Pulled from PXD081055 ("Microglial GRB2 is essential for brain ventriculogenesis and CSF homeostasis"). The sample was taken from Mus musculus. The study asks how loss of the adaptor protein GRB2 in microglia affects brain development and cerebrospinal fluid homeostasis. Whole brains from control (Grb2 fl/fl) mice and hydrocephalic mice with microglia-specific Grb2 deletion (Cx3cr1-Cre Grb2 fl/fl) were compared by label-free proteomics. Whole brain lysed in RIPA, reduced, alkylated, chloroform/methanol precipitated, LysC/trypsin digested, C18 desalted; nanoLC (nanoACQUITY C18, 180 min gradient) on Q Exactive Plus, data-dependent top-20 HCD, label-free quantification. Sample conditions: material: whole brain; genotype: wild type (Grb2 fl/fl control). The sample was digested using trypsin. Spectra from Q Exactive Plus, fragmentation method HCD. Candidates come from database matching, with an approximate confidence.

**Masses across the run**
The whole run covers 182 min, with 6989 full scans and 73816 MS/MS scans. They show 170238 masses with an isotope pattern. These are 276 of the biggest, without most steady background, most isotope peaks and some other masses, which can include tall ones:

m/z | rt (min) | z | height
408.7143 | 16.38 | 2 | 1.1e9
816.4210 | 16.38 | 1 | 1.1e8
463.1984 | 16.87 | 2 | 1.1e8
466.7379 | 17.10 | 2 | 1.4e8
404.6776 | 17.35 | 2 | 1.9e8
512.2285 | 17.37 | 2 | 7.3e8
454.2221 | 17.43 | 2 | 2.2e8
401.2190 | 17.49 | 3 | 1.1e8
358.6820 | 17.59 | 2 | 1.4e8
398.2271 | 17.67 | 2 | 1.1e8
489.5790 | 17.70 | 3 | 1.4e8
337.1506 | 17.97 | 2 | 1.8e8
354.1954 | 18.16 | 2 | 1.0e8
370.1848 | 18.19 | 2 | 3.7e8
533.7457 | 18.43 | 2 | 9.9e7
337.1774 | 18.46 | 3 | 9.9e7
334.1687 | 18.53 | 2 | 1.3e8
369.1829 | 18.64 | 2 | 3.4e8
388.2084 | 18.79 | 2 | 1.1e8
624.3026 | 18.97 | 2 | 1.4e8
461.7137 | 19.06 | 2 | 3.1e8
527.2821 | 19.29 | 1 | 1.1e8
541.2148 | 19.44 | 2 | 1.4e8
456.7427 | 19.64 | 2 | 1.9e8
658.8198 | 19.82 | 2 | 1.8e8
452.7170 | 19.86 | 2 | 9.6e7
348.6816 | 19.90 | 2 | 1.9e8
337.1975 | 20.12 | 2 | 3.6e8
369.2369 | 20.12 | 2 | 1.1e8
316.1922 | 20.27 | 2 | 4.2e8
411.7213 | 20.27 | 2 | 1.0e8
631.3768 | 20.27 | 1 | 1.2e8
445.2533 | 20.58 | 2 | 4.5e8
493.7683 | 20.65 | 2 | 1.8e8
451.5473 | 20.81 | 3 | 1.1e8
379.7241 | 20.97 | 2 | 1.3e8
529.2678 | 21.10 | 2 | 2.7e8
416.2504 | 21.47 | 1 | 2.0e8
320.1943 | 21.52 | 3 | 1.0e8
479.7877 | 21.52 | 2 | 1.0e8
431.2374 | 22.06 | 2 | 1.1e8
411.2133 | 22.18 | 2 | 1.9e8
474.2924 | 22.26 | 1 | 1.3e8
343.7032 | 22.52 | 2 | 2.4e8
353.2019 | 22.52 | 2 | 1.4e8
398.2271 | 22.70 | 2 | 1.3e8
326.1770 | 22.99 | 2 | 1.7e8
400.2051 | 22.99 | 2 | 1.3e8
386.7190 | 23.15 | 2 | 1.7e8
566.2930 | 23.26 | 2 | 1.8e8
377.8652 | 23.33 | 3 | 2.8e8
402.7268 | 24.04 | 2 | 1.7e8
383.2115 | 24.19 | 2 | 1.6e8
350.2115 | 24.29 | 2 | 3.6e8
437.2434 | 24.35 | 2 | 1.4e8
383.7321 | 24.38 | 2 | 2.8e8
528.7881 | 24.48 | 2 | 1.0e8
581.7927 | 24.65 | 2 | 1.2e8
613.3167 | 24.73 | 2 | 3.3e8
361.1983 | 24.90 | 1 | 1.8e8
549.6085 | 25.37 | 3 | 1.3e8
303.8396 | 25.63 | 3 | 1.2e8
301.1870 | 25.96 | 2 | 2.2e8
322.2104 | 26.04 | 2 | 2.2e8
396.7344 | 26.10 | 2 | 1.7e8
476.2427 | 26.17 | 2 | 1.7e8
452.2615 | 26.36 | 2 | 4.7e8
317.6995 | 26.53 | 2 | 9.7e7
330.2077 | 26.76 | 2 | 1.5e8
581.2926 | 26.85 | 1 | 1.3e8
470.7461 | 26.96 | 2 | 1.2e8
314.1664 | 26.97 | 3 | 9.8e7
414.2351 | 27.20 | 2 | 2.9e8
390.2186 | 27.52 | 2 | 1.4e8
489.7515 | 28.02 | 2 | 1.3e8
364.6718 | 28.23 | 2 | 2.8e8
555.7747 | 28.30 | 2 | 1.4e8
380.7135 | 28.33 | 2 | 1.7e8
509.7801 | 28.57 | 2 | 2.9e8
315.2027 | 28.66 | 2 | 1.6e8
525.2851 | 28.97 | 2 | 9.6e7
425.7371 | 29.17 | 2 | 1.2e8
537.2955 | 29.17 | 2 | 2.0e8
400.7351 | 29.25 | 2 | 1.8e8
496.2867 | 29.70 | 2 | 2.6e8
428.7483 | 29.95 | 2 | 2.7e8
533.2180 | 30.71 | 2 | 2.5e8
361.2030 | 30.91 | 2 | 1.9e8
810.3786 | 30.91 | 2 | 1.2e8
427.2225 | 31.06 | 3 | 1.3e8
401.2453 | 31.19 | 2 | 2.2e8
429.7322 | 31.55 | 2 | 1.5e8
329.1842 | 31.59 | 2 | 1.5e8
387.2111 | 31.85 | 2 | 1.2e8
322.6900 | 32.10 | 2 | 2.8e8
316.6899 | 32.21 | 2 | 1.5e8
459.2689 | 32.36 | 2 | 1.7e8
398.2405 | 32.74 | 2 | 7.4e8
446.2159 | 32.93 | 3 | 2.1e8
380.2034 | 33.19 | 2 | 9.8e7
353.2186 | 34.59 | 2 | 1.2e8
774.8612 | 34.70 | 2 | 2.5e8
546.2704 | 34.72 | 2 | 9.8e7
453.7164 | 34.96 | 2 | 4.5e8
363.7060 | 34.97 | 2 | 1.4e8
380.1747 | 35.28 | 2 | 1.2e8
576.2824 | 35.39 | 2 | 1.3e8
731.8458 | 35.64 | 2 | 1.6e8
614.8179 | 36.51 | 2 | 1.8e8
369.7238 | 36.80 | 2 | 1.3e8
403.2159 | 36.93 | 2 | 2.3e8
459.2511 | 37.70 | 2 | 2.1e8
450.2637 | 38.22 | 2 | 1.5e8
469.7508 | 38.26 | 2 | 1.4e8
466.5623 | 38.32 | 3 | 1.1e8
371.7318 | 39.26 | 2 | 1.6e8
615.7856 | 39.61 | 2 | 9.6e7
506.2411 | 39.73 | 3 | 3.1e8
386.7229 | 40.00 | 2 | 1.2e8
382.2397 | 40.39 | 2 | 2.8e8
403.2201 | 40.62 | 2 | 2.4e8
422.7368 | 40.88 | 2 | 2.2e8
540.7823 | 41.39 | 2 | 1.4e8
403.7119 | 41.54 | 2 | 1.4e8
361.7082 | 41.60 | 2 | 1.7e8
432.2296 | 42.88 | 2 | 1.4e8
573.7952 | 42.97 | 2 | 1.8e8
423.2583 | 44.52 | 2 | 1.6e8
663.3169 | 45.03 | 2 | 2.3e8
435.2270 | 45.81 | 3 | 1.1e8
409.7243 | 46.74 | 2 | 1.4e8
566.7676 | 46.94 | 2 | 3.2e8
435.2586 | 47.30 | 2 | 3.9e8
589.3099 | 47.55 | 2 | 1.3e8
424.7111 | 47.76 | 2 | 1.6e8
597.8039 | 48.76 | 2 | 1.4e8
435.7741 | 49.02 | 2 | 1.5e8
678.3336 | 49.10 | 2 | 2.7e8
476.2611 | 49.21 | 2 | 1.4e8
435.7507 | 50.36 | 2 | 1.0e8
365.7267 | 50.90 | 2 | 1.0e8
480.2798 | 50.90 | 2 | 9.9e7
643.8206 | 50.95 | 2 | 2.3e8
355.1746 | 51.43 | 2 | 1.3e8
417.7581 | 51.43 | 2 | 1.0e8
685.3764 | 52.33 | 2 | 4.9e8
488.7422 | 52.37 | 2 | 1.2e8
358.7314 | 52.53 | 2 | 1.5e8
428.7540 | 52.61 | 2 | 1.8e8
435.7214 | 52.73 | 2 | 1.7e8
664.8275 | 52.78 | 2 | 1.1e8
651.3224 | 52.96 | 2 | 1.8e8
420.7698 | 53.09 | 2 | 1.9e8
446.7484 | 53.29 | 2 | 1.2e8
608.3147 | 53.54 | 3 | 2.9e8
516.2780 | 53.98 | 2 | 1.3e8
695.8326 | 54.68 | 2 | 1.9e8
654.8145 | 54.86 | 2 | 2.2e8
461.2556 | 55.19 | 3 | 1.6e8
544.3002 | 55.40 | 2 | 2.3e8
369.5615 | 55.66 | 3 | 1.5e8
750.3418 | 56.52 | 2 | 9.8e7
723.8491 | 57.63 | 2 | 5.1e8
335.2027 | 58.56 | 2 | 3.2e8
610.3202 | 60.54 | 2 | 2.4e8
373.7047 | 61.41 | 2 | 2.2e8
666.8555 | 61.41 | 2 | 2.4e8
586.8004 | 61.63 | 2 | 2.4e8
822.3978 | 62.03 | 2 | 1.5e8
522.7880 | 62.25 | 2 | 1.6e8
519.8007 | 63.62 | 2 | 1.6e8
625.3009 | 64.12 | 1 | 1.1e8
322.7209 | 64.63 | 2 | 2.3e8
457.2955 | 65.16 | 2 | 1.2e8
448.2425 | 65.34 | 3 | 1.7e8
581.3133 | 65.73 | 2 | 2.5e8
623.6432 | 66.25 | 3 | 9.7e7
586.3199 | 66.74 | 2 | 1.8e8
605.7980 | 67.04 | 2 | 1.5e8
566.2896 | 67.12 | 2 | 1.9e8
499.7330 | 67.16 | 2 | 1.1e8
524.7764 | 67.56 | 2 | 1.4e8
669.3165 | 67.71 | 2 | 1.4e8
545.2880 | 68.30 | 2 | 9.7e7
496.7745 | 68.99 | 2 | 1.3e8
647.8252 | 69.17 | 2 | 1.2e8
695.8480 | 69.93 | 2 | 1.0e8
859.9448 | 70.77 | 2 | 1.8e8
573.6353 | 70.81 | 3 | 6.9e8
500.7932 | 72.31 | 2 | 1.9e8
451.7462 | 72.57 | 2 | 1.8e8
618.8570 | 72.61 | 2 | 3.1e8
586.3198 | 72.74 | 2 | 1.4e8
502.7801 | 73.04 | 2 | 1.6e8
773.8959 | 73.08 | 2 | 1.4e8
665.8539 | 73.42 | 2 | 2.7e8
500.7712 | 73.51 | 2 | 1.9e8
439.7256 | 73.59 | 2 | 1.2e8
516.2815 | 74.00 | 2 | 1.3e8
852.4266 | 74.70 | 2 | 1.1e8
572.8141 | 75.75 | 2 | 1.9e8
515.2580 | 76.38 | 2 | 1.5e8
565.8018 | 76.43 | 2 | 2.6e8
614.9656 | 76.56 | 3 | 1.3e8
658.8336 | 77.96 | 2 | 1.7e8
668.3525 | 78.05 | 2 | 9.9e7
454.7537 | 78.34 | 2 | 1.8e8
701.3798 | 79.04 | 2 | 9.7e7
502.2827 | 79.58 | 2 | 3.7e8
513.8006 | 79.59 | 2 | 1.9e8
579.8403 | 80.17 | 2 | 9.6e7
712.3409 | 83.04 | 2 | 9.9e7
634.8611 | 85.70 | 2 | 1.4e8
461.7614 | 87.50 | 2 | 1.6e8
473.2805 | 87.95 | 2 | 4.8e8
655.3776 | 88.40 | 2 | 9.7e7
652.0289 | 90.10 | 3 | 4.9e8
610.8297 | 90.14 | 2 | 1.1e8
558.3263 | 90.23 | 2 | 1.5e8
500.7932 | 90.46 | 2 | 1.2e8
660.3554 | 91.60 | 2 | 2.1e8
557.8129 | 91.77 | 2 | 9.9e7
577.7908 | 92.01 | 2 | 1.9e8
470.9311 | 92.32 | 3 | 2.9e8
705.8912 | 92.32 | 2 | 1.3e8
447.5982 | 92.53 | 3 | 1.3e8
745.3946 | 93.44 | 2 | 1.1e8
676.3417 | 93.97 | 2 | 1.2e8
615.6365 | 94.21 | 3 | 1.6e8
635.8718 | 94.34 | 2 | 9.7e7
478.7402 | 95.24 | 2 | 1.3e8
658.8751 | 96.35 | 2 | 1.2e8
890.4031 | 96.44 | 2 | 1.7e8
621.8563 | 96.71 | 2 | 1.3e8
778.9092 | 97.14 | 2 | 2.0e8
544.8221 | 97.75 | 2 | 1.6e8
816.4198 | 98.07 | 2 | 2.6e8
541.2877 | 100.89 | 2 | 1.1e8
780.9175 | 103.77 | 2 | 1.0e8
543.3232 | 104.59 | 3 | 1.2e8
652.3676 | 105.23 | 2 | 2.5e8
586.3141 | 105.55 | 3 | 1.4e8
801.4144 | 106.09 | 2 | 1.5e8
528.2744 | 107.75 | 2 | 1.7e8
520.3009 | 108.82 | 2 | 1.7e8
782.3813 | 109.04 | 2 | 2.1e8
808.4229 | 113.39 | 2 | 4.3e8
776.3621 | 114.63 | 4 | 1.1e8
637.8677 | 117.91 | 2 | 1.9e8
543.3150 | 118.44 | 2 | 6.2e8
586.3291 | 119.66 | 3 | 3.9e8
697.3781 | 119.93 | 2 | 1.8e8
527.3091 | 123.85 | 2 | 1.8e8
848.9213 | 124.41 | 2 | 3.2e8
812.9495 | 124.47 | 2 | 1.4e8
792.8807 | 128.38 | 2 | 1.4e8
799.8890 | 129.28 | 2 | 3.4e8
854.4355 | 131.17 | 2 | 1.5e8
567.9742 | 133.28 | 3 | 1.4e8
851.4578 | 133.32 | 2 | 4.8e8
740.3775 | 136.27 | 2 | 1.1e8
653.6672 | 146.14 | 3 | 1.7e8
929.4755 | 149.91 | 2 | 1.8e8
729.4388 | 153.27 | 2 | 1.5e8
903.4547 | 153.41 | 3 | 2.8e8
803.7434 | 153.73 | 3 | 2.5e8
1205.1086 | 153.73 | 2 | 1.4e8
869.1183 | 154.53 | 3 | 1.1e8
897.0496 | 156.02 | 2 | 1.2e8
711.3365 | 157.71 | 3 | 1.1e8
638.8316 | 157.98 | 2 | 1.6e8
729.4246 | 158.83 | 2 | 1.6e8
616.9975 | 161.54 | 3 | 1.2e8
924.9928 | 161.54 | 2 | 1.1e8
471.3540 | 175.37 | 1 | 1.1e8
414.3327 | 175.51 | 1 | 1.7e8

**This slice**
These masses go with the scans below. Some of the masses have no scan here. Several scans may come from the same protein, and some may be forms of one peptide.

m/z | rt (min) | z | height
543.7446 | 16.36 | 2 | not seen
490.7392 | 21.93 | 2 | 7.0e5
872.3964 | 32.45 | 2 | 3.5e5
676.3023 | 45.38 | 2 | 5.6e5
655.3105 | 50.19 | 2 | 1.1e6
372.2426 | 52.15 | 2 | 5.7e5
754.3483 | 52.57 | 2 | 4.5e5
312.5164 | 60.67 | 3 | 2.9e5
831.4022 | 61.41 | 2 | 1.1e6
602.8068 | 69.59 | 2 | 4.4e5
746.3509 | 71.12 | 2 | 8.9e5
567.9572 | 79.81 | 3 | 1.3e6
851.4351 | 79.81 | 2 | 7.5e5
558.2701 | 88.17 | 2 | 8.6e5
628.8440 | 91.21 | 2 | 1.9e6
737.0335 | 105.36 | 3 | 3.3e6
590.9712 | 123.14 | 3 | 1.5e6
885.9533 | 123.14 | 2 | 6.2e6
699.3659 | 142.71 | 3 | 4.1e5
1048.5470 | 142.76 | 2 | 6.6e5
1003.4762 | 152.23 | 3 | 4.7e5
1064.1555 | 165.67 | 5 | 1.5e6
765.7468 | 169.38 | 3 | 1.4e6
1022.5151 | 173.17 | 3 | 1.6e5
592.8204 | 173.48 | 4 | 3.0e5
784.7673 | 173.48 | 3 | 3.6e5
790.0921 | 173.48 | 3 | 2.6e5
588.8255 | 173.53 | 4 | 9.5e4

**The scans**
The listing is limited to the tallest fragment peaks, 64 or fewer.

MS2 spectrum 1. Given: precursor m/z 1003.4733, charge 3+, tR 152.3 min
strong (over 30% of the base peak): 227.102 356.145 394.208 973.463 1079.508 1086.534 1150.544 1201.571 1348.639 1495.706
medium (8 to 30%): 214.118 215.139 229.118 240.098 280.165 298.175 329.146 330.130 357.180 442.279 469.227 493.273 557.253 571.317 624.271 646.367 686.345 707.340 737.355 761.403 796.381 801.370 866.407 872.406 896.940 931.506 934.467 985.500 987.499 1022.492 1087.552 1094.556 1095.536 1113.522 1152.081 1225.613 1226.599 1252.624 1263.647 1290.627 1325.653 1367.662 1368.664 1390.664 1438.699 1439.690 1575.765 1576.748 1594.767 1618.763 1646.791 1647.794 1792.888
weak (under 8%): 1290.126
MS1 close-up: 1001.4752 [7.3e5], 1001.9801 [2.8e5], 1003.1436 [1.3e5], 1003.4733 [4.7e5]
Fragment ions: 624.271 [y_5] | 737.355 [y_6 +I] | 866.407 [y_7 +E] | 1022.492 [y_9 +GV] | 1079.508 [y_10 +G] | 1150.544 [y_11 +A] | 1263.647 [y_12 +I] | 1618.763 [y_15 +PEE] | 1290.126 [y_23(2+)] | 330.130 [b_3 +DVD] | 557.253 [b_5 +VQ] | 1113.522 [b_10] | 801.370 [y_15-NH3(2+)] | 214.118 [internal GGV] | 329.146 [internal QEA] | 356.145 [internal PEE] | 469.227 [internal LPEE] | 1290.627 [y_23(2+) M+1]
Candidate sequences:
1. DVDVQIDQEAYLPEEIAGGVEIYNGDR picked at isotope +1 (80%)
2. DVDVQIDQ(+0.98)EAYLPEEIAGGVEIYNGDR (5%)
Source protein: V-type proton ATPase subunit E 1 (Atp6v1e1, P50518)

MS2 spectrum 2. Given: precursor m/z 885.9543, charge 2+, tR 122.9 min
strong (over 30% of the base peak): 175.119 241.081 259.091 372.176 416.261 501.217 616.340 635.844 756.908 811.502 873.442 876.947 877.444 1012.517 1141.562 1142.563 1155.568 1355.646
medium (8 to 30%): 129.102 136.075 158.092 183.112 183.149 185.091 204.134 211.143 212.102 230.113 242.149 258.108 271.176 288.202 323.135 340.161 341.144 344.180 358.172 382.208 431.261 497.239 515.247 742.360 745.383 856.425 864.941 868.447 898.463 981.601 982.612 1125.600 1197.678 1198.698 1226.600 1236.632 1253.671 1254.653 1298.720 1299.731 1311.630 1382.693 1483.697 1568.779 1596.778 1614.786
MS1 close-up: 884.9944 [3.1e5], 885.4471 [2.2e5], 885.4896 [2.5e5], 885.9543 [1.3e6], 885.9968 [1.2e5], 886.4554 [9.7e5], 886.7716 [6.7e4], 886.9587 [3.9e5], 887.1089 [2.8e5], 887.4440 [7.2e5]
Fragment ions: 175.119 [y_1 +R] | 288.202 [y_2 +L] | 416.261 [y_3 +Q] | 616.340 [y_5 +AE] | 745.383 [y_6 +E] | 873.442 [y_7 +Q] | 635.844 [y_10(2+) +QLR] | 756.908 [y_12(2+) +LE] | 259.091 [b_2 +(+42.01)-SE] | 372.176 [b_3 +L] | 501.217 [b_4 +E] | 742.360 [b_6 +QL] | 898.463 [b_7 +R] | 1155.568 [b_9 +QE] | 1226.600 [b_10 +A] | 1355.646 [b_11 +E] | 1483.697 [b_12 +Q] | 1596.778 [b_13 +L] | 158.092 [y_1-NH3] | 271.176 [y_2-NH3] | 1012.517 [y_8-NH3] | 1125.600 [y_9-NH3] | 1382.693 [y_11-NH3] | 241.081 [b_2-H2O] | 344.180 [a_3] | 1568.779 [a_13] | 876.947 [precursor-H2O(2+)] | 877.444 [precursor-NH3(2+)] | 230.113 [internal EQ-CO] | 242.149 [internal QL] | 258.108 [internal EQ]
Candidate sequences:
1. (+42.01)-SELEQLRQEAEQLR (99%)
Source protein: Guanine nucleotide-binding protein G(I)/G(S)/G(T) subunit beta-2 (Gnb2, P62880) (or a close relative)

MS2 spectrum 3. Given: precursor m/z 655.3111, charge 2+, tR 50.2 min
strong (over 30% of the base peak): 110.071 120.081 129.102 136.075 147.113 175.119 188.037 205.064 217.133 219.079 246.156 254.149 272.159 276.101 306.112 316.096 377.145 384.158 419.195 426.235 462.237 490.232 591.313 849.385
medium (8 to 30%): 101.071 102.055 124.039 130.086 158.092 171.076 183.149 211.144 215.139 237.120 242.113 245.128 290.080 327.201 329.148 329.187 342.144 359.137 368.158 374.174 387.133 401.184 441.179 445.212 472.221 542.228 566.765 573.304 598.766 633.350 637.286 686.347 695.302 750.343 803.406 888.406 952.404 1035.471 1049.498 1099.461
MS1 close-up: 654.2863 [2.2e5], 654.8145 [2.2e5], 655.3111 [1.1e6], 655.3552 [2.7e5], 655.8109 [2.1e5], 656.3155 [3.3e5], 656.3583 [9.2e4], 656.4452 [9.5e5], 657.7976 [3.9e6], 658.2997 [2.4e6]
Fragment ions: 147.113 [y_1 +K] | 695.302 [y_6] | 952.404 [y_8 +EQ] | 1099.461 [y_9 +F] | 598.766 [y_10(2+) +P] | 211.144 [b_2 +LP] | 686.347 [b_6] | 129.102 [y_1-H2O] | 130.086 [y_1-NH3] | 888.406 [y_8-CH4SO] | 1035.471 [y_9-CH4SO] | 566.765 [y_10-CH4SO(2+)] | 183.149 [a_2] | 101.071 [Q immonium] | 102.055 [E immonium] | 120.081 [F immonium]
Candidate sequences:
1. LPFEQAESNM(+15.99)K (90%)
Source protein: Vacuolar protein sorting-associated protein 11 homolog (Vps11, Q91W86)

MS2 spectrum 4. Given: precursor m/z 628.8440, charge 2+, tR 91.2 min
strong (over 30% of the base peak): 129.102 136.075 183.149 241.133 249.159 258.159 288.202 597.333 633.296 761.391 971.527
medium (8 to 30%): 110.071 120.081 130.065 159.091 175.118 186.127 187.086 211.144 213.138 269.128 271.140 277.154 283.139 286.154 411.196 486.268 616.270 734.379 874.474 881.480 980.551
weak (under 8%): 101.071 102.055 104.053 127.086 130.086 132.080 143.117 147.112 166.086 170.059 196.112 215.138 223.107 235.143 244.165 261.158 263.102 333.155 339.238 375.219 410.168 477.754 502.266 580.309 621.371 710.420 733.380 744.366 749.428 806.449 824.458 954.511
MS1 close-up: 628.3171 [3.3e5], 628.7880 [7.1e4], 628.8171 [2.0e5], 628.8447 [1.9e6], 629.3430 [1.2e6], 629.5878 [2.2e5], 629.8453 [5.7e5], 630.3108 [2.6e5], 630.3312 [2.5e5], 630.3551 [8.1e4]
Fragment ions: 166.086 [y_1 +F] | 223.107 [y_2 +G] | 633.296 [y_6] | 761.391 [y_7 +K] | 874.474 [y_8 +I] | 971.527 [y_9 +P] | 486.268 [y_9(2+)] | 286.154 [b_2 +WV] | 333.155 [y_3-H2O] | 616.270 [y_6-NH3] | 744.366 [y_7-NH3] | 477.754 [y_9-NH3(2+)] | 258.159 [a_2] | 183.149 [internal PI-CO] | 211.144 [internal PI] | 283.139 [internal PGQ] | 339.238 [internal PIK] | 411.196 [internal PGQQ] | 621.371 [internal PIKPGQ] | 101.071 [Q immonium] | 120.081 [F immonium] | 159.091 [W immonium]
Candidate sequences:
1. WVPIKPGQQGF (99%)
Source protein: Ena/VASP-like protein (Evl, P70429)

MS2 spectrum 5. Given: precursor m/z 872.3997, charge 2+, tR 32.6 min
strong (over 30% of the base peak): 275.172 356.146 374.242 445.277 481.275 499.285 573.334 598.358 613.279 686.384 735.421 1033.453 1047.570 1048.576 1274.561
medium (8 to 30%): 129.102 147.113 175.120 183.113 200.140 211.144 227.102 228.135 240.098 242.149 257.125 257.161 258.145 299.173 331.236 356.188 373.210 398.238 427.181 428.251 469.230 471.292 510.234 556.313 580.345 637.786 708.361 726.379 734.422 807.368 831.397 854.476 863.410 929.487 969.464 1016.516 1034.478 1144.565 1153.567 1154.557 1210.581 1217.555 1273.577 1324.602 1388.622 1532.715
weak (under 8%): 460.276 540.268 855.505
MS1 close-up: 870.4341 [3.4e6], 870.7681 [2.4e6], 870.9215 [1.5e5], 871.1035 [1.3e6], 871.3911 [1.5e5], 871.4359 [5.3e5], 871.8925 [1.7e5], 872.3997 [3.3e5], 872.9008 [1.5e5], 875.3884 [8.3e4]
Fragment ions: 175.120 [y_1 +R] | 807.368 [y_6] | 1033.453 [y_8 +PE] | 1217.555 [y_10 +PS] | 1274.561 [y_11 +G] | 637.786 [y_11(2+)] | 1388.622 [y_12 +N] | 228.135 [b_2 +QV] | 356.188 [b_3 +Q] | 969.464 [y_8-CH4SO] | 510.234 [b_5-NH3] | 200.140 [a_2] | 863.410 [precursor-H2O(2+)]
Candidate sequences:
1. QVQNGPSPEEM(+15.99)DIQR (99%)
Source protein: Ena/VASP-like protein (Evl, P70429)

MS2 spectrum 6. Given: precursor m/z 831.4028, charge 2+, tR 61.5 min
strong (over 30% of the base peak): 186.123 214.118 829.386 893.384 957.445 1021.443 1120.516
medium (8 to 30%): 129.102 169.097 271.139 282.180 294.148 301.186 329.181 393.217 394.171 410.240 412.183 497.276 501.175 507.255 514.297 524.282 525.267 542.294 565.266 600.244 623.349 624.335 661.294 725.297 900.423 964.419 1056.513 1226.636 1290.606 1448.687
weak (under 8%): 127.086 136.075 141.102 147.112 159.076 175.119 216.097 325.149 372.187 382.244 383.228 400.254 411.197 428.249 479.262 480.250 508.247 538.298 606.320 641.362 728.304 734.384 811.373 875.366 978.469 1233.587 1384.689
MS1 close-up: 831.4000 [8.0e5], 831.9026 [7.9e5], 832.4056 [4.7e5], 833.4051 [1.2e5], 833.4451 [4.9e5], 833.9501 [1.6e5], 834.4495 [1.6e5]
Fragment ions: 147.112 [y_1 +K] | 294.148 [y_2 +M(+15.99)] | 393.217 [y_3 +V] | 508.247 [y_4 +D] | 565.266 [y_5 +G] | 725.297 [y_6 +C(+57.02)] | 893.384 [y_8 +PA] | 964.419 [y_9 +A] | 1021.443 [y_10 +G] | 1120.516 [y_11 +V] | 1233.587 [y_12 +L] | 1290.606 [y_13 +G] | 1448.687 [y_15 +GT] | 214.118 [b_2 +NV] | 271.139 [b_3 +G] | 372.187 [b_4 +T] | 542.294 [b_6 +GL] | 641.362 [b_7 +V] | 129.102 [y_1-H2O] | 661.294 [y_6-CH4SO] | 829.386 [y_8-CH4SO] | 875.366 [y_8-H2O] | 900.423 [y_9-CH4SO] | 957.445 [y_10-CH4SO] | 1056.513 [y_11-CH4SO] | 1384.689 [y_15-CH4SO] | 411.197 [b_5-H2O] | 412.183 [b_5-NH3] | 524.282 [b_6-H2O] | 525.267 [b_6-NH3] | 623.349 [b_7-H2O] | 624.335 [b_7-NH3] | 186.123 [a_2] | 514.297 [a_6] | 141.102 [internal AP-CO] | 159.076 [internal GT] | 169.097 [internal AP] | 216.097 [internal GTG] | 329.181 [internal GTGL] | 501.175 [internal PAC(+57.02)GD] | 600.244 [internal PAC(+57.02)GDV]
Candidate sequences:
1. NVGTGLVGAPAC(+57.02)GDVM(+15.99)K (99%)
Source protein: Iron-sulfur cluster assembly enzyme ISCU (Iscu, Q9D7P6)

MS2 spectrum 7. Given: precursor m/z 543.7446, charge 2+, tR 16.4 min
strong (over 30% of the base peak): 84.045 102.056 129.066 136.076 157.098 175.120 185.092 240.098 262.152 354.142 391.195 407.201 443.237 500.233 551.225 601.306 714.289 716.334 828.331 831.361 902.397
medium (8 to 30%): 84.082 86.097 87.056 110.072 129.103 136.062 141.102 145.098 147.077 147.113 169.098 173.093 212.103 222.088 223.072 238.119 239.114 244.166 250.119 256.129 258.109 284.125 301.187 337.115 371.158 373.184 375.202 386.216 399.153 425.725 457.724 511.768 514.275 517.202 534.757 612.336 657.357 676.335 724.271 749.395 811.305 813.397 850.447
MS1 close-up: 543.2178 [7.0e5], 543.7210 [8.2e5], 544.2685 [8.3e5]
Fragment ions: 175.120 [y_1 +R] | 386.216 [y_4 +PGG] | 443.237 [y_5 +G] | 514.275 [y_6 +A] | 601.306 [y_7 +S] | 716.334 [y_8 +D] | 831.361 [y_9 +D] | 902.397 [y_10 +A] | 500.233 [y_11(2+) +P] | 185.092 [b_2 +SP] | 256.129 [b_3 +A] | 371.158 [b_4 +D] | 238.119 [b_3-H2O] | 157.098 [a_2] | 212.103 [internal GPG] | 284.125 [internal PAD] | 399.153 [internal PADD]
Candidate sequences:
1. SPADDSAGPGGR (99%)
Source protein: DOMON domain-containing protein FRRS1L (Frrs1l, B1AXV0)

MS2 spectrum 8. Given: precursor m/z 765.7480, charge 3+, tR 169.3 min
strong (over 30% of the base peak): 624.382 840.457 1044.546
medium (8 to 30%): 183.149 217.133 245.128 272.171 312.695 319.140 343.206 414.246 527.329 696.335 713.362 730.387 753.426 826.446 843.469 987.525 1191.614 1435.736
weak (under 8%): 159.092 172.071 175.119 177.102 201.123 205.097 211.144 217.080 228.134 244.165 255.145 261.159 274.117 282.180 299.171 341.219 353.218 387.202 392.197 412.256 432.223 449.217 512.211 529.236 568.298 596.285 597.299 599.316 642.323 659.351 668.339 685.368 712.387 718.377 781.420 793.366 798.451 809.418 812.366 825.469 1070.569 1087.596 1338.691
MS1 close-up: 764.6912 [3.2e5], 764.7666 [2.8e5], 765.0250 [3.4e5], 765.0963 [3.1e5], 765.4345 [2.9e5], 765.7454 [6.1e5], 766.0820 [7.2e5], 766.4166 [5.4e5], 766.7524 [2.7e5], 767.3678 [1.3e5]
Fragment ions: 175.119 [y_1 +R] | 272.171 [y_2 +P] | 387.202 [y_3 +D] | 730.387 [y_6 +FPV] | 843.469 [y_7 +L] | 826.446 [y_14(2+)] | 205.097 [b_2 +GF] | 449.217 [b_4 +FP] | 255.145 [y_2-NH3] | 713.362 [y_6-NH3] | 825.469 [y_7-H2O] | 177.102 [a_2]
Candidate sequences:
1. GFFPPPFPPVRDPLFPVDPR picked at isotope +1 (85%)
Source protein: Melanoma inhibitory activity protein 2 (Mia2, Q91ZV0)

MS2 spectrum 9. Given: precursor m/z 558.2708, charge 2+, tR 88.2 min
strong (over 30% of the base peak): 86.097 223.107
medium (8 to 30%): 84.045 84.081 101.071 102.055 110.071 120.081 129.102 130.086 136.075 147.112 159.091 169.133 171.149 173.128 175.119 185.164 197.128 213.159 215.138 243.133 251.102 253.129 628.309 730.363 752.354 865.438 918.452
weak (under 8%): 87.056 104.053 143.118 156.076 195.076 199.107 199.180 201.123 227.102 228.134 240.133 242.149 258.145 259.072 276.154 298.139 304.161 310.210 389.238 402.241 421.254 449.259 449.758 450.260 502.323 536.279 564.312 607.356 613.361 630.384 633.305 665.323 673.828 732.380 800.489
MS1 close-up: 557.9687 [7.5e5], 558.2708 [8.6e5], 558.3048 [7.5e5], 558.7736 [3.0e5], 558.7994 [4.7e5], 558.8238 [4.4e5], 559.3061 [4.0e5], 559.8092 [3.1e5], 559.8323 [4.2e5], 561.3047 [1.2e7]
Fragment ions: 175.119 [y_1 +R] | 421.254 [y_3 +VF] | 536.279 [y_4 +D] | 665.323 [y_5 +E] | 752.354 [y_6 +S] | 865.438 [y_7 +L] | 251.102 [b_2 +SY] | 223.107 [a_2] | 173.128 [internal LS-CO] | 201.123 [internal LS] | 84.045 [E-H2O immonium] | 86.097 [L/I immonium] | 102.055 [E immonium] | 120.081 [F immonium] | 136.075 [Y immonium]
Candidate sequences:
1. SYLSEDVFR (99%)
Source protein: Leucyl-cystinyl aminopeptidase (Lnpep, Q8C129)

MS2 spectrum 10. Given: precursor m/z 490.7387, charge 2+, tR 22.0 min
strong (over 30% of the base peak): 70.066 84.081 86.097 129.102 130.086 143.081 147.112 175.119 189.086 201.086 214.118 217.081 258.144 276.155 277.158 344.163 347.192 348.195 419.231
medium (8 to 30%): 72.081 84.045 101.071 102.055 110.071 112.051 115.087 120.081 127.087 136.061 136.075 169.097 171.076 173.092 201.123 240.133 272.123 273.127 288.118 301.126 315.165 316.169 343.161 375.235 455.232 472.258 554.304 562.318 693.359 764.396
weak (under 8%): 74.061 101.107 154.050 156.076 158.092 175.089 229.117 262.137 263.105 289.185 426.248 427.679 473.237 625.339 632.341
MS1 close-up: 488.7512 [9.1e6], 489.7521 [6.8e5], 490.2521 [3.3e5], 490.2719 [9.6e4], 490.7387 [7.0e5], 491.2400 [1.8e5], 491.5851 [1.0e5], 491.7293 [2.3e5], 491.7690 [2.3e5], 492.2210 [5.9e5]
Fragment ions: 147.112 [y_1 +K] | 289.185 [y_3 +AA] | 562.318 [y_6 +SSV] | 693.359 [y_7 +M] | 764.396 [y_8 +A] | 217.081 [b_2 +SE] | 288.118 [b_3 +A] | 129.102 [y_1-H2O] | 130.086 [y_1-NH3] | 201.123 [y_2-NH3] | 189.086 [a_2] | 240.133 [internal SVA-H2O] | 258.144 [internal SVA] | 72.081 [V immonium] | 84.045 [E-H2O immonium] | 84.081 [K-NH3 immonium] | 101.107 [K immonium] | 102.055 [E immonium]
Candidate sequences:
1. SEAMSSVAAK (99%)
Source protein: NMDA receptor synaptonuclear signaling and neuronal migration factor (Nsmf, Q99NF2)

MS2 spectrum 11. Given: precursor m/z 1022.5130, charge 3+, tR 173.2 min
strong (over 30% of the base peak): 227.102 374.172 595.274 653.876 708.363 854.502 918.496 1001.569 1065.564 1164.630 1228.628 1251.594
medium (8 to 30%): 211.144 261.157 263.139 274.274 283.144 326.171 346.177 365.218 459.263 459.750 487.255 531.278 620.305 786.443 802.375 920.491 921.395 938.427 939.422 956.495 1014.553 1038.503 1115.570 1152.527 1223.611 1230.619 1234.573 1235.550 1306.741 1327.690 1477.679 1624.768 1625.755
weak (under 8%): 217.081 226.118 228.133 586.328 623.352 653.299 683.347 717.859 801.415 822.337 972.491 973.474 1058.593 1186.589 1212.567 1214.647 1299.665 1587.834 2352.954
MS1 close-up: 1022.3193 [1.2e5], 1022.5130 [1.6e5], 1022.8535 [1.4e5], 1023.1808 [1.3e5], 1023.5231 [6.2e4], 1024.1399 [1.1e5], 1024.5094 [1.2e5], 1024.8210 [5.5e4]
Fragment ions: 595.274 [y_5] | 708.363 [y_6 +L] | 918.496 [y_8 +PL] | 459.750 [y_8(2+)] | 1065.564 [y_9 +F] | 1228.628 [y_10 +Y] | 1327.690 [y_11 +V] | 1587.834 [y_13 +FL] | 653.299 [b_5] | 938.427 [b_8 +EGV] | 1152.527 [b_10 +VD] | 1251.594 [b_11 +V] | 1477.679 [b_13 +PE] | 1624.768 [b_14 +F] | 531.278 [y_5-CH4SO] | 346.177 [y_6-NH3(2+)] | 854.502 [y_8-CH4SO] | 1001.569 [y_9-CH4SO] | 1164.630 [y_10-CH4SO] | 822.337 [b_7-NH3] | 921.395 [b_8-NH3] | 1234.573 [b_11-NH3] | 326.171 [internal VPE] | 374.172 [internal PEF] | 487.255 [internal PEFL] | 939.422 [b_8 M+1]
Candidate sequences:
1. YDFNLEGVVDVPEFLVYFPLLTEM(+15.99)AK picked at isotope +1 (90%)
Source protein: mRNA cap guanine-N(7) methyltransferase (Rnmt, Q9D0L8)

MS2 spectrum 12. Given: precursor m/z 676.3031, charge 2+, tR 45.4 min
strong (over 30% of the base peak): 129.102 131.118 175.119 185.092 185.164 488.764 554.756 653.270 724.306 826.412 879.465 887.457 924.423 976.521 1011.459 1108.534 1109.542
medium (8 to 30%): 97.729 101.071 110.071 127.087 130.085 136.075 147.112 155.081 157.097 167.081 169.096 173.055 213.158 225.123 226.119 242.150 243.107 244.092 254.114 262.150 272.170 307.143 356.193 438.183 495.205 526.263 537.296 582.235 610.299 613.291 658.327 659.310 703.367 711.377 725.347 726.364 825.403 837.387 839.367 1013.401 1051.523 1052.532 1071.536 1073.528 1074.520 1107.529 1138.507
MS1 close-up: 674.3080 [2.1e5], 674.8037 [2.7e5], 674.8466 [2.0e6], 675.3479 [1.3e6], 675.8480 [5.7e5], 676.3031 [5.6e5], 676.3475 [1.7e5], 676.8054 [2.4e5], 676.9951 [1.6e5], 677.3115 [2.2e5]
Fragment ions: 147.112 [y_1 +K] | 307.143 [y_2 +C(+57.02)] | 438.183 [y_3 +M] | 495.205 [y_4 +G] | 582.235 [y_5 +S] | 653.270 [y_6 +A] | 724.306 [y_7 +A] | 837.387 [y_8 +L] | 924.423 [y_9 +S] | 1011.459 [y_10 +S] | 554.756 [y_11(2+) +P] | 173.055 [b_2 +GD] | 244.092 [b_3 +A] | 129.102 [y_1-H2O] | 130.085 [y_1-NH3]
Candidate sequences:
1. GDAPSSLAASGMC(+57.02)K (99%)
Source protein: GTPase-activating Rap/Ran-GAP domain-like protein 3 (Garnl3, Q3V0G7)

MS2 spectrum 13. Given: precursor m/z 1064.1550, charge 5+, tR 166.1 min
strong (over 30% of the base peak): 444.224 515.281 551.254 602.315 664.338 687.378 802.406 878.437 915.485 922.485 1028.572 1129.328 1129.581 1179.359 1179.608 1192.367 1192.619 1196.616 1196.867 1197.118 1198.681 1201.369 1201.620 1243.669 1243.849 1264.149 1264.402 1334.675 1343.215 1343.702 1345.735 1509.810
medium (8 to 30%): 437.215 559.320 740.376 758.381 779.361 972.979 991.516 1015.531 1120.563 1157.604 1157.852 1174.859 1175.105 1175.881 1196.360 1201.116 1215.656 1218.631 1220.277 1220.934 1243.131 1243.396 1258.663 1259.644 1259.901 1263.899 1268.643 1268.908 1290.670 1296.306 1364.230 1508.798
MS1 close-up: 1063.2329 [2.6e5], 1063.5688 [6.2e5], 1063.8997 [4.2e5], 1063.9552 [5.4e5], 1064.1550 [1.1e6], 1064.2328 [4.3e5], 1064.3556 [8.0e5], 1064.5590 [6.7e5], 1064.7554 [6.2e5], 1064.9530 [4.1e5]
Fragment ions: none
Candidate sequences: unidentified

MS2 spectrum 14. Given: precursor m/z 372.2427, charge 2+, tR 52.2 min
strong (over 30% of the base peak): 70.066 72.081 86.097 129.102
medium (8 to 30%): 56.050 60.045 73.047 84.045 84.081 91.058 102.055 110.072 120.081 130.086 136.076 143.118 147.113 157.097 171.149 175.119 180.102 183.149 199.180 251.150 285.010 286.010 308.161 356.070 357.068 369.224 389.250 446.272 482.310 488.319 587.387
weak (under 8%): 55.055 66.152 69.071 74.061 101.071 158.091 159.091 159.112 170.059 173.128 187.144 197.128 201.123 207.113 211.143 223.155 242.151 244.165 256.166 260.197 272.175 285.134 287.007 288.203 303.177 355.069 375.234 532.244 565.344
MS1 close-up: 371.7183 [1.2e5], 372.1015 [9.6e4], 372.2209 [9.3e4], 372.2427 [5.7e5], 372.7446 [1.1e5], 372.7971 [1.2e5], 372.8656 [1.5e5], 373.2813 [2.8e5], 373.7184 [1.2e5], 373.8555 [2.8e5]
Fragment ions: 175.119 [y_1 +R] | 288.203 [y_2 +L] | 389.250 [y_3 +T] | 488.319 [y_4 +V] | 587.387 [y_5 +V] | 157.097 [b_2 +GV] | 256.166 [b_3 +V] | 158.091 [y_1-NH3] | 129.102 [a_2] | 72.081 [V immonium] | 74.061 [T immonium] | 86.097 [L/I immonium]
Candidate sequences:
1. GVVVTLR (95%)
Source protein: E3 ubiquitin-protein ligase HECTD1 (Hectd1, Q69ZR2)

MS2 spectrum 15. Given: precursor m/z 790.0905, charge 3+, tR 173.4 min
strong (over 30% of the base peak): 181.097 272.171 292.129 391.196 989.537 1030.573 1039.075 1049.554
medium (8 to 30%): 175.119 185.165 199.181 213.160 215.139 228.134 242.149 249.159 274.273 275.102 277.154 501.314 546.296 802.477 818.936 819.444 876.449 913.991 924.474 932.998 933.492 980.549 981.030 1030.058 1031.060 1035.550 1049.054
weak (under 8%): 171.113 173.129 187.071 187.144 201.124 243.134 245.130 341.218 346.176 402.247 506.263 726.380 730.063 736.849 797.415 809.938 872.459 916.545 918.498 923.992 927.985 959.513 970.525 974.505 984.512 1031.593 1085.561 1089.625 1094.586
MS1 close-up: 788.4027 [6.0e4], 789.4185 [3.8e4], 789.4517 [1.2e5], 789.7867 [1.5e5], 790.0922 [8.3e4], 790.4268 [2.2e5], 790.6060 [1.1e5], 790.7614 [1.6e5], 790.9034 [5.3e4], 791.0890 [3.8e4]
Fragment ions: 175.119 [y_1 +R] | 272.171 [y_2 +P] | 918.498 [y_7] | 1031.593 [y_8 +L] | 876.449 [y_15(2+)] | 932.998 [y_16(2+) +L] | 989.537 [y_17(2+) +L] | 1039.075 [y_18(2+) +V] | 292.129 [b_2 +YQ] | 391.196 [b_3 +V] | 923.992 [y_16-H2O(2+)] | 924.474 [y_16-NH3(2+)] | 981.030 [y_17-NH3(2+)] | 1030.058 [y_18-H2O(2+)] | 1030.573 [y_18-NH3(2+)] | 1094.586 [y_19-NH3(2+)] | 275.102 [b_2-NH3] | 171.113 [internal GL] | 185.165 [internal VL-CO] | 213.160 [internal VL] | 215.139 [internal LE-CO] | 228.134 [internal QV] | 242.149 [internal LQ] | 243.134 [internal LE] | 249.159 [internal LY-CO] | 277.154 [internal LY] | 341.218 [internal QVL] | 933.492 [y_16(2+) M+1]
Candidate sequences:
1. YQVLLDGLVLQGLYQLLEPR, carrying a calcium ion in place of two protons (+37.947 Da) at an undetermined site (40%)
Source protein: V-type proton ATPase subunit E 1 (Atp6v1e1, P50518), if the peptide is right

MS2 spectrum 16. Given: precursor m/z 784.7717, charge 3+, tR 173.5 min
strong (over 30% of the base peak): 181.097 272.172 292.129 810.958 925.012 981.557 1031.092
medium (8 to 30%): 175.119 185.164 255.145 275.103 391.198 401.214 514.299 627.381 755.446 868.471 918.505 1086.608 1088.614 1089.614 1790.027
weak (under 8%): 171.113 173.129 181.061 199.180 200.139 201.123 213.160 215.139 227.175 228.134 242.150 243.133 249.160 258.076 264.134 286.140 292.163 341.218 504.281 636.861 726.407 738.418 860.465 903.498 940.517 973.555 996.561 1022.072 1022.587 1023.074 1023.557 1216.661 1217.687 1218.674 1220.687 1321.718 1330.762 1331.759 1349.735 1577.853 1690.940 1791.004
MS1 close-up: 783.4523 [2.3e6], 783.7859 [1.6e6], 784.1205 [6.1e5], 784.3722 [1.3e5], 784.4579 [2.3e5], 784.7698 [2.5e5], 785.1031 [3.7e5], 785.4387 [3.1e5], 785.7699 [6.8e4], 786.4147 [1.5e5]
Fragment ions: 175.119 [y_1 +R] | 272.172 [y_2 +P] | 401.214 [y_3 +E] | 514.299 [y_4 +L] | 627.381 [y_5 +L] | 755.446 [y_6 +Q] | 918.505 [y_7 +Y] | 1088.614 [y_9 +GL] | 1216.661 [y_10 +Q] | 868.471 [y_15(2+)] | 925.012 [y_16(2+) +L] | 981.557 [y_17(2+) +L] | 1031.092 [y_18(2+) +V] | 292.129 [b_2 +YQ] | 391.198 [b_3 +V] | 504.281 [b_4 +L] | 1023.557 [b_9] | 1321.718 [b_12 +LQG] | 255.145 [y_2-NH3] | 738.418 [y_6-NH3] | 1086.608 [y_19-NH3(2+)] | 275.103 [b_2-NH3] | 264.134 [a_2] | 171.113 [internal GL] | 185.164 [internal VL-CO] | 199.180 [internal LL-CO] | 200.139 [internal QV-CO] | 213.160 [internal VL] | 215.139 [internal LE-CO] | 227.175 [internal LL] | 228.134 [internal QV] | 242.150 [internal LQ] | 243.133 [internal LE] | 341.218 [internal QVL] | 1089.614 [y_9 M+1]
Candidate sequences:
1. YQVLLDGLVLQGLYQLLEPR, carrying a sodium ion in place of a proton (+21.982 Da) at an undetermined site (90%)
Source protein: V-type proton ATPase subunit E 1 (Atp6v1e1, P50518)

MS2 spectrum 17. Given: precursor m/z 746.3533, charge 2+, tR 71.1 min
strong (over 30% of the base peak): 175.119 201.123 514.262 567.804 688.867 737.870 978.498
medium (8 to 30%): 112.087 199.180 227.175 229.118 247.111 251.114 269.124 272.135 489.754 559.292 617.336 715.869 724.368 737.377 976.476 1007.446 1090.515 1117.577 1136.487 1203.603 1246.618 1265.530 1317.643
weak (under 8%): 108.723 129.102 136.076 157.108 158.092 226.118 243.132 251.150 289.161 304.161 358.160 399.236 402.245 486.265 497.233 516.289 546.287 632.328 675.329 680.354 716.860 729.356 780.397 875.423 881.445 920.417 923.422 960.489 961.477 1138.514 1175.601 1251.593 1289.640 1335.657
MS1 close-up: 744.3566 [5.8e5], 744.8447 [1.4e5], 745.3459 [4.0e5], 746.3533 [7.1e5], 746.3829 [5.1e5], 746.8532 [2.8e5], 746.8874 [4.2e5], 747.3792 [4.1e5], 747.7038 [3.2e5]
Fragment ions: 175.119 [y_1 +R] | 304.161 [y_2 +E] | 546.287 [y_4 +LE] | 675.329 [y_5 +E] | 920.417 [y_7 +NM] | 1007.446 [y_8 +S] | 1136.487 [y_9 +E] | 1265.530 [y_10 +E] | 227.175 [b_2 +LL] | 157.108 [y_1-H2O] | 158.092 [y_1-NH3] | 199.180 [a_2] | 112.087 [R-NH3 immonium]
Candidate sequences:
1. LLEESNMELEER (99%)
Source protein: Kinesin-like protein KIF3A (Kif3a, P28741)

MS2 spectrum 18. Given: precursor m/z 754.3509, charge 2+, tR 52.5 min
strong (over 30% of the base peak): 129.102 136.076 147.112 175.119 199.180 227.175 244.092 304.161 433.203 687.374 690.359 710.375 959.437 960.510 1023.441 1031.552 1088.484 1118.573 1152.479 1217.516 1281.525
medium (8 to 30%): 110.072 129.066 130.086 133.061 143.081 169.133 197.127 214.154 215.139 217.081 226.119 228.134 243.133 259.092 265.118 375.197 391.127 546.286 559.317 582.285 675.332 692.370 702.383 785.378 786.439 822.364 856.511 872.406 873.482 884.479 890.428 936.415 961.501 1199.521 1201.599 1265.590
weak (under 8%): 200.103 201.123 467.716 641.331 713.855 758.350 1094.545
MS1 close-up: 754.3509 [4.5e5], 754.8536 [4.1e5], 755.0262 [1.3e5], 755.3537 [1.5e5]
Relative to scan 17, the neutral mass is about 16.00 Da heavier. Shared peaks include that scan's b_2, y_1, y_2, y_4 and y_5. Shifted by that mass: that scan's y_7 to 936.415, y_8 to 1023.441, y_9 to 1152.479, y_10 to 1281.525.
Fragment ions: 175.119 [y_1 +R] | 304.161 [y_2 +E] | 433.203 [y_3 +E] | 546.286 [y_4 +L] | 675.332 [y_5 +E] | 822.364 [y_6 +M(+15.99)] | 936.415 [y_7 +N] | 1023.441 [y_8 +S] | 1152.479 [y_9 +E] | 1281.525 [y_10 +E] | 227.175 [b_2 +LL] | 872.406 [y_7-CH4SO] | 959.437 [y_8-CH4SO] | 1088.484 [y_9-CH4SO] | 199.180 [a_2] | 391.127 [internal NM(+15.99)E]
Candidate sequences:
1. LLEESNM(+15.99)ELEER (99%)
Source protein: Kinesin-like protein KIF3A (Kif3a, P28741)

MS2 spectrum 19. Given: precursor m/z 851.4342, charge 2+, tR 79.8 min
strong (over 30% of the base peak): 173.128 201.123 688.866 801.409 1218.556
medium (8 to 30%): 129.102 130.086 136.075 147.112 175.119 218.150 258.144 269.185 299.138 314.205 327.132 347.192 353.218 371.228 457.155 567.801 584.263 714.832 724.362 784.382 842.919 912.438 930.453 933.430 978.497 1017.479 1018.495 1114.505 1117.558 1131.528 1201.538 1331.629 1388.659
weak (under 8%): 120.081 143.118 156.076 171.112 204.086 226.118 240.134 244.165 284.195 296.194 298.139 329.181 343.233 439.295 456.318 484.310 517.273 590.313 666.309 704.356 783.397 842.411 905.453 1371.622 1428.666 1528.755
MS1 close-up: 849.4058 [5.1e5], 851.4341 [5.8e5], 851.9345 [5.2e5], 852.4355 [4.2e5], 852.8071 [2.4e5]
Fragment ions: 147.112 [y_1 +K] | 218.150 [y_2 +A] | 347.192 [y_3 +E] | 590.313 [y_6 +GSV] | 704.356 [y_7 +N] | 801.409 [y_8 +P] | 930.453 [y_9 +E] | 1017.479 [y_10 +S] | 1131.528 [y_11 +N] | 1218.556 [y_12 +S] | 1331.629 [y_13 +L] | 1388.659 [y_14 +G] | 201.123 [b_2 +SL] | 314.205 [b_3 +L] | 371.228 [b_4 +G] | 484.310 [b_5 +L] | 129.102 [y_1-H2O] | 130.086 [y_1-NH3] | 329.181 [y_3-H2O] | 783.397 [y_8-H2O] | 784.382 [y_8-NH3] | 912.438 [y_9-H2O] | 1114.505 [y_11-NH3] | 1201.538 [y_12-NH3] | 1371.622 [y_14-NH3] | 296.194 [b_3-H2O] | 353.218 [b_4-H2O] | 173.128 [a_2] | 343.233 [a_4] | 456.318 [a_5] | 842.919 [precursor-NH3(2+)] | 143.118 [internal LG-CO] | 171.112 [internal LG] | 240.134 [internal GLS-H2O] | 258.144 [internal GLS] | 284.195 [internal LLG] | 584.263 [internal PNGSVE]
Candidate sequences:
1. SLLGLSNSEPNGSVEAK (99%)
Source protein: Striatin-3 (Strn3, Q9ERG2)

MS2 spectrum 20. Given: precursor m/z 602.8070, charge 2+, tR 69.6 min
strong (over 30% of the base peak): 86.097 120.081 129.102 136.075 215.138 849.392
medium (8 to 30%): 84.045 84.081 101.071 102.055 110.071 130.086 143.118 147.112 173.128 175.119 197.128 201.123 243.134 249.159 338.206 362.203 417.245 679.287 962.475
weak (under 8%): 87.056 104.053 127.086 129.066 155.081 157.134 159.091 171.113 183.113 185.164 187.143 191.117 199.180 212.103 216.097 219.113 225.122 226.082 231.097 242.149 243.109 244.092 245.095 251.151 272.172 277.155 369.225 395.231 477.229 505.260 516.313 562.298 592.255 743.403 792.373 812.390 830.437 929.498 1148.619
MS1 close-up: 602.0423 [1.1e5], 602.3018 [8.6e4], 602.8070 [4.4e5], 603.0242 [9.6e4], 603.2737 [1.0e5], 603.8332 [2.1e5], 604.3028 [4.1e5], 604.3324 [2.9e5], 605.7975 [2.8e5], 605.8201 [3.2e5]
Fragment ions: 147.112 [y_1 +K] | 362.203 [y_4 +GGT] | 477.229 [y_5 +D] | 592.255 [y_6 +D] | 679.287 [y_7 +S] | 792.373 [y_8 +L] | 849.392 [y_9 +G] | 962.475 [y_10 +L] | 243.134 [b_2 +EL] | 129.102 [y_1-H2O] | 130.086 [y_1-NH3] | 225.122 [b_2-H2O] | 338.206 [b_3-H2O] | 395.231 [b_4-H2O] | 102.055 [a_1] | 215.138 [a_2] | 143.118 [internal LG-CO] | 171.113 [internal LG] | 173.128 [internal LS-CO] | 183.113 [internal LS-H2O] | 201.123 [internal LS] | 216.097 [internal GGT] | 84.045 [E-H2O immonium] | 84.081 [K-NH3 immonium] | 86.097 [L/I immonium]
Candidate sequences:
1. ELLGLSDDGGTK (99%)
Source protein: GTPase-activating Rap/Ran-GAP domain-like protein 3 (Garnl3, Q3V0G7)

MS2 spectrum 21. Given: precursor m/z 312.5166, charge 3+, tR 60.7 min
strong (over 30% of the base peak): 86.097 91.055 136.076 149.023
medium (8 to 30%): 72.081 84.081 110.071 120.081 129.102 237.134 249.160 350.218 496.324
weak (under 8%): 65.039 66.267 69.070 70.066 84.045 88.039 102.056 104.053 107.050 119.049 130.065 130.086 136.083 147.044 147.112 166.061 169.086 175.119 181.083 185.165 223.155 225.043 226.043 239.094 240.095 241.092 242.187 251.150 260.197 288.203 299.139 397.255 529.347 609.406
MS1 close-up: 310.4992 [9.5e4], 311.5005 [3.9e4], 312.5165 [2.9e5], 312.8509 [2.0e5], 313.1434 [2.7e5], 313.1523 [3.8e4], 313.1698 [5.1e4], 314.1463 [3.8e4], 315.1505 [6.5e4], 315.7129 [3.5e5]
Fragment ions: 147.112 [y_1 +K] | 260.197 [y_2 +L] | 397.255 [y_3 +H] | 496.324 [y_4 +V] | 609.406 [y_5 +I] | 129.102 [y_1-H2O] | 130.086 [y_1-NH3] | 242.187 [y_2-H2O] | 299.139 [a_2] | 350.218 [internal IVH] | 72.081 [V immonium] | 84.081 [K-NH3 immonium] | 86.097 [L/I immonium] | 110.071 [H immonium] | 136.076 [Y immonium]
Candidate sequences:
1. YYIVHLK (99%)
Source protein: Dual specificity tyrosine-phosphorylation-regulated kinase 1A (Dyrk1a, Q61214) (or a close relative)

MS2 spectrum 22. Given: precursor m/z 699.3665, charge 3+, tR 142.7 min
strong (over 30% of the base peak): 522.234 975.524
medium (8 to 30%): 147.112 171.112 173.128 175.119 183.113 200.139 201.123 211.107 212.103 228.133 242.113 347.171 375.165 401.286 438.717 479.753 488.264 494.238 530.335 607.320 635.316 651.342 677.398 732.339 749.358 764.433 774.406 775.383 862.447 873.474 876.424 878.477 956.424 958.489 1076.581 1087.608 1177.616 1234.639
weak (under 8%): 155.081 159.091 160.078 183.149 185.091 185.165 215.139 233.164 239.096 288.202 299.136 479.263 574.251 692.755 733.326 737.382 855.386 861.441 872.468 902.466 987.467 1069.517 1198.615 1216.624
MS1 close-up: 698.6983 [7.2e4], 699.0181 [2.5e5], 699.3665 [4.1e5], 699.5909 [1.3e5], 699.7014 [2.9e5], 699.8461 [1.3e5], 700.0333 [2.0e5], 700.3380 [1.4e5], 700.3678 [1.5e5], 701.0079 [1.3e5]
Fragment ions: 175.119 [y_1 +R] | 288.202 [y_2 +I] | 401.286 [y_3 +L] | 530.335 [y_4 +E] | 677.398 [y_5 +F] | 764.433 [y_6 +S] | 878.477 [y_7 +N] | 975.524 [y_8 +P] | 488.264 [y_8(2+)] | 1076.581 [y_9 +T] | 1177.616 [y_10 +T] | 1234.639 [y_11 +G] | 228.133 [b_2 +LN] | 749.358 [b_7] | 862.447 [b_8 +I] | 861.441 [y_7-NH3] | 958.489 [y_8-NH3] | 479.263 [y_8-H2O(2+)] | 479.753 [y_8-NH3(2+)] | 1216.624 [y_11-H2O] | 211.107 [b_2-NH3] | 732.339 [b_7-NH3] | 200.139 [a_2] | 155.081 [internal PG] | 171.112 [internal IG] | 212.103 [internal NP] | 299.136 [internal PNS] | 375.165 [internal PGGY] | 522.234 [internal PGGYF] | 635.316 [internal PGGYFI]
Candidate sequences:
1. LNPGGYFIGTTPNSFELIR (99%)
Source protein: mRNA cap guanine-N(7) methyltransferase (Rnmt, Q9D0L8)

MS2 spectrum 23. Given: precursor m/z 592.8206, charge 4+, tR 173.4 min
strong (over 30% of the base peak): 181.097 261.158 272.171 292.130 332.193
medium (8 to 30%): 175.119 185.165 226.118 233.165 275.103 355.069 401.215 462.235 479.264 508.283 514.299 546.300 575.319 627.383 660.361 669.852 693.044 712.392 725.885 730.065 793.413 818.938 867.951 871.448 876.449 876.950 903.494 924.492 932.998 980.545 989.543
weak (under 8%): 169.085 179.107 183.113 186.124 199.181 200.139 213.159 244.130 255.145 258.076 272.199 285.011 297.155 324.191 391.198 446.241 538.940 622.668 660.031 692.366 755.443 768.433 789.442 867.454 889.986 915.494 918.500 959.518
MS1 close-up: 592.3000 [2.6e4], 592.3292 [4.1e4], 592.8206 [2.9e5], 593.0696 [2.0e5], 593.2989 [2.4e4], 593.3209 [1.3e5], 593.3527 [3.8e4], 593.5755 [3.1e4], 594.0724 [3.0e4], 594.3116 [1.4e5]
Compared with scan 16, this peptide measures about 15.96 Da heavier. The peaks in common include scan 16's b_3, y_1, y_2, y_3, y_4, y_5, y_6 and y_7. Moved by the same mass, divided by the ion's charge: scan 16's y_15(2+) to 876.449, y_16(2+) to 932.998, y_17(2+) to 989.543.
Fragment ions: 175.119 [y_1 +R] | 272.171 [y_2 +P] | 401.215 [y_3 +E] | 514.299 [y_4 +L] | 627.383 [y_5 +L] | 755.443 [y_6 +Q] | 918.500 [y_7 +Y] | 876.449 [y_15(2+)] | 932.998 [y_16(2+) +L] | 989.543 [y_17(2+) +L] | 292.130 [b_2 +YQ] | 391.198 [b_3 +V] | 255.145 [y_2-NH3] | 867.454 [y_15-H2O(2+)] | 924.492 [y_16-NH3(2+)] | 275.103 [b_2-NH3] | 462.235 [internal QGLY] | 876.950 [y_15(2+) M+1]
Candidate sequences:
1. YQVLLDGLVLQGLYQLLEPR and a calcium ion in place of two protons (+37.947 Da), position not fixed by the fragments (90%)
Source protein: V-type proton ATPase subunit E 1 (Atp6v1e1, P50518)

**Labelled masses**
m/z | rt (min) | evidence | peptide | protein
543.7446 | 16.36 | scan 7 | SPADDSAGPGGR | Frrs1l
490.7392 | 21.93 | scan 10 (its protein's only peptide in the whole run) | SEAMSSVAAK | Nsmf (rests on one peptide)
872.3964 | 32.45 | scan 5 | QVQNGPSPEEM(+15.99)DIQR | Evl
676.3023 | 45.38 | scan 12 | GDAPSSLAASGMC(+57.02)K | Garnl3
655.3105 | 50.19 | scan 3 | LPFEQAESNM(+15.99)K | Vps11
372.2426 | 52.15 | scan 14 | GVVVTLR | Hectd1
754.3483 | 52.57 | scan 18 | LLEESNM(+15.99)ELEER | Kif3a
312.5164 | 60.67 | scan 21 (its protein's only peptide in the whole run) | YYIVHLK | Dyrk1a (or a close relative) (rests on one peptide)
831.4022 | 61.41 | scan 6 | NVGTGLVGAPAC(+57.02)GDVM(+15.99)K | Iscu
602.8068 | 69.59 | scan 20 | ELLGLSDDGGTK | Garnl3
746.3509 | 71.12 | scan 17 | LLEESNMELEER | Kif3a
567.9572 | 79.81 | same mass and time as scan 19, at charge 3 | SLLGLSNSEPNGSVEAK | Strn3
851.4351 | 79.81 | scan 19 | SLLGLSNSEPNGSVEAK | Strn3
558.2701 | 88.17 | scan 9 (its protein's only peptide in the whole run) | SYLSEDVFR | Lnpep (rests on one peptide)
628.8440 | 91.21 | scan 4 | WVPIKPGQQGF | Evl
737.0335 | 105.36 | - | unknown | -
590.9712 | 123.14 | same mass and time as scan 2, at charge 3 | (+42.01)-SELEQLRQEAEQLR | Gnb2 (or a close relative)
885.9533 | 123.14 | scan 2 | (+42.01)-SELEQLRQEAEQLR | Gnb2 (or a close relative)
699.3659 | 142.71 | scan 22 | LNPGGYFIGTTPNSFELIR | Rnmt
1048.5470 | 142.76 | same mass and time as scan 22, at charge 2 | LNPGGYFIGTTPNSFELIR | Rnmt
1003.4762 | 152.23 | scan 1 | DVDVQIDQEAYLPEEIAGGVEIYNGDR picked at isotope +1 (uncertain) | Atp6v1e1
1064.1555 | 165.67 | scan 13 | unknown | -
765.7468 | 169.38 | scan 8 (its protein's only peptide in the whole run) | GFFPPPFPPVRDPLFPVDPR picked at isotope +1 | Mia2 (rests on one peptide)
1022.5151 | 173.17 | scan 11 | YDFNLEGVVDVPEFLVYFPLLTEM(+15.99)AK picked at isotope +1 | Rnmt
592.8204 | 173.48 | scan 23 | YQVLLDGLVLQGLYQLLEPR plus a calcium ion in place of two protons (+37.947 Da), site not determined | Atp6v1e1
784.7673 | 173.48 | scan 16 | YQVLLDGLVLQGLYQLLEPR with a sodium ion in place of a proton (+21.982 Da); the site is not settled | Atp6v1e1
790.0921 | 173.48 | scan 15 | YQVLLDGLVLQGLYQLLEPR and a calcium ion in place of two protons (+37.947 Da), position not fixed by the fragments (only a guess) | Atp6v1e1, if the peptide is right
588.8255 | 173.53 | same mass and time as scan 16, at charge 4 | YQVLLDGLVLQGLYQLLEPR with a sodium ion in place of a proton (+21.982 Da) (unlocalised) | Atp6v1e1

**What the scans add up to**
- Scans 1, 16 and 23: 2 peptides of V-type proton ATPase subunit E 1 (Atp6v1e1, P50518). These scans cover residues 112-131 and 162-188 of its 226 residues. Scan 15 may belong here too.
- Scans 4 and 5: 2 peptides of Ena/VASP-like protein (Evl, P70429). These scans cover residues 23-33 and 124-138 of its 414 residues.
- Scans 11 and 22: 2 peptides of mRNA cap guanine-N(7) methyltransferase (Rnmt, Q9D0L8). These scans cover residues 297-315 and 347-372 of its 465 residues.
- Scans 12 and 20: 2 peptides of GTPase-activating Rap/Ran-GAP domain-like protein 3 (Garnl3, Q3V0G7). These scans cover residues 485-498 and 936-947 of its 1038 residues.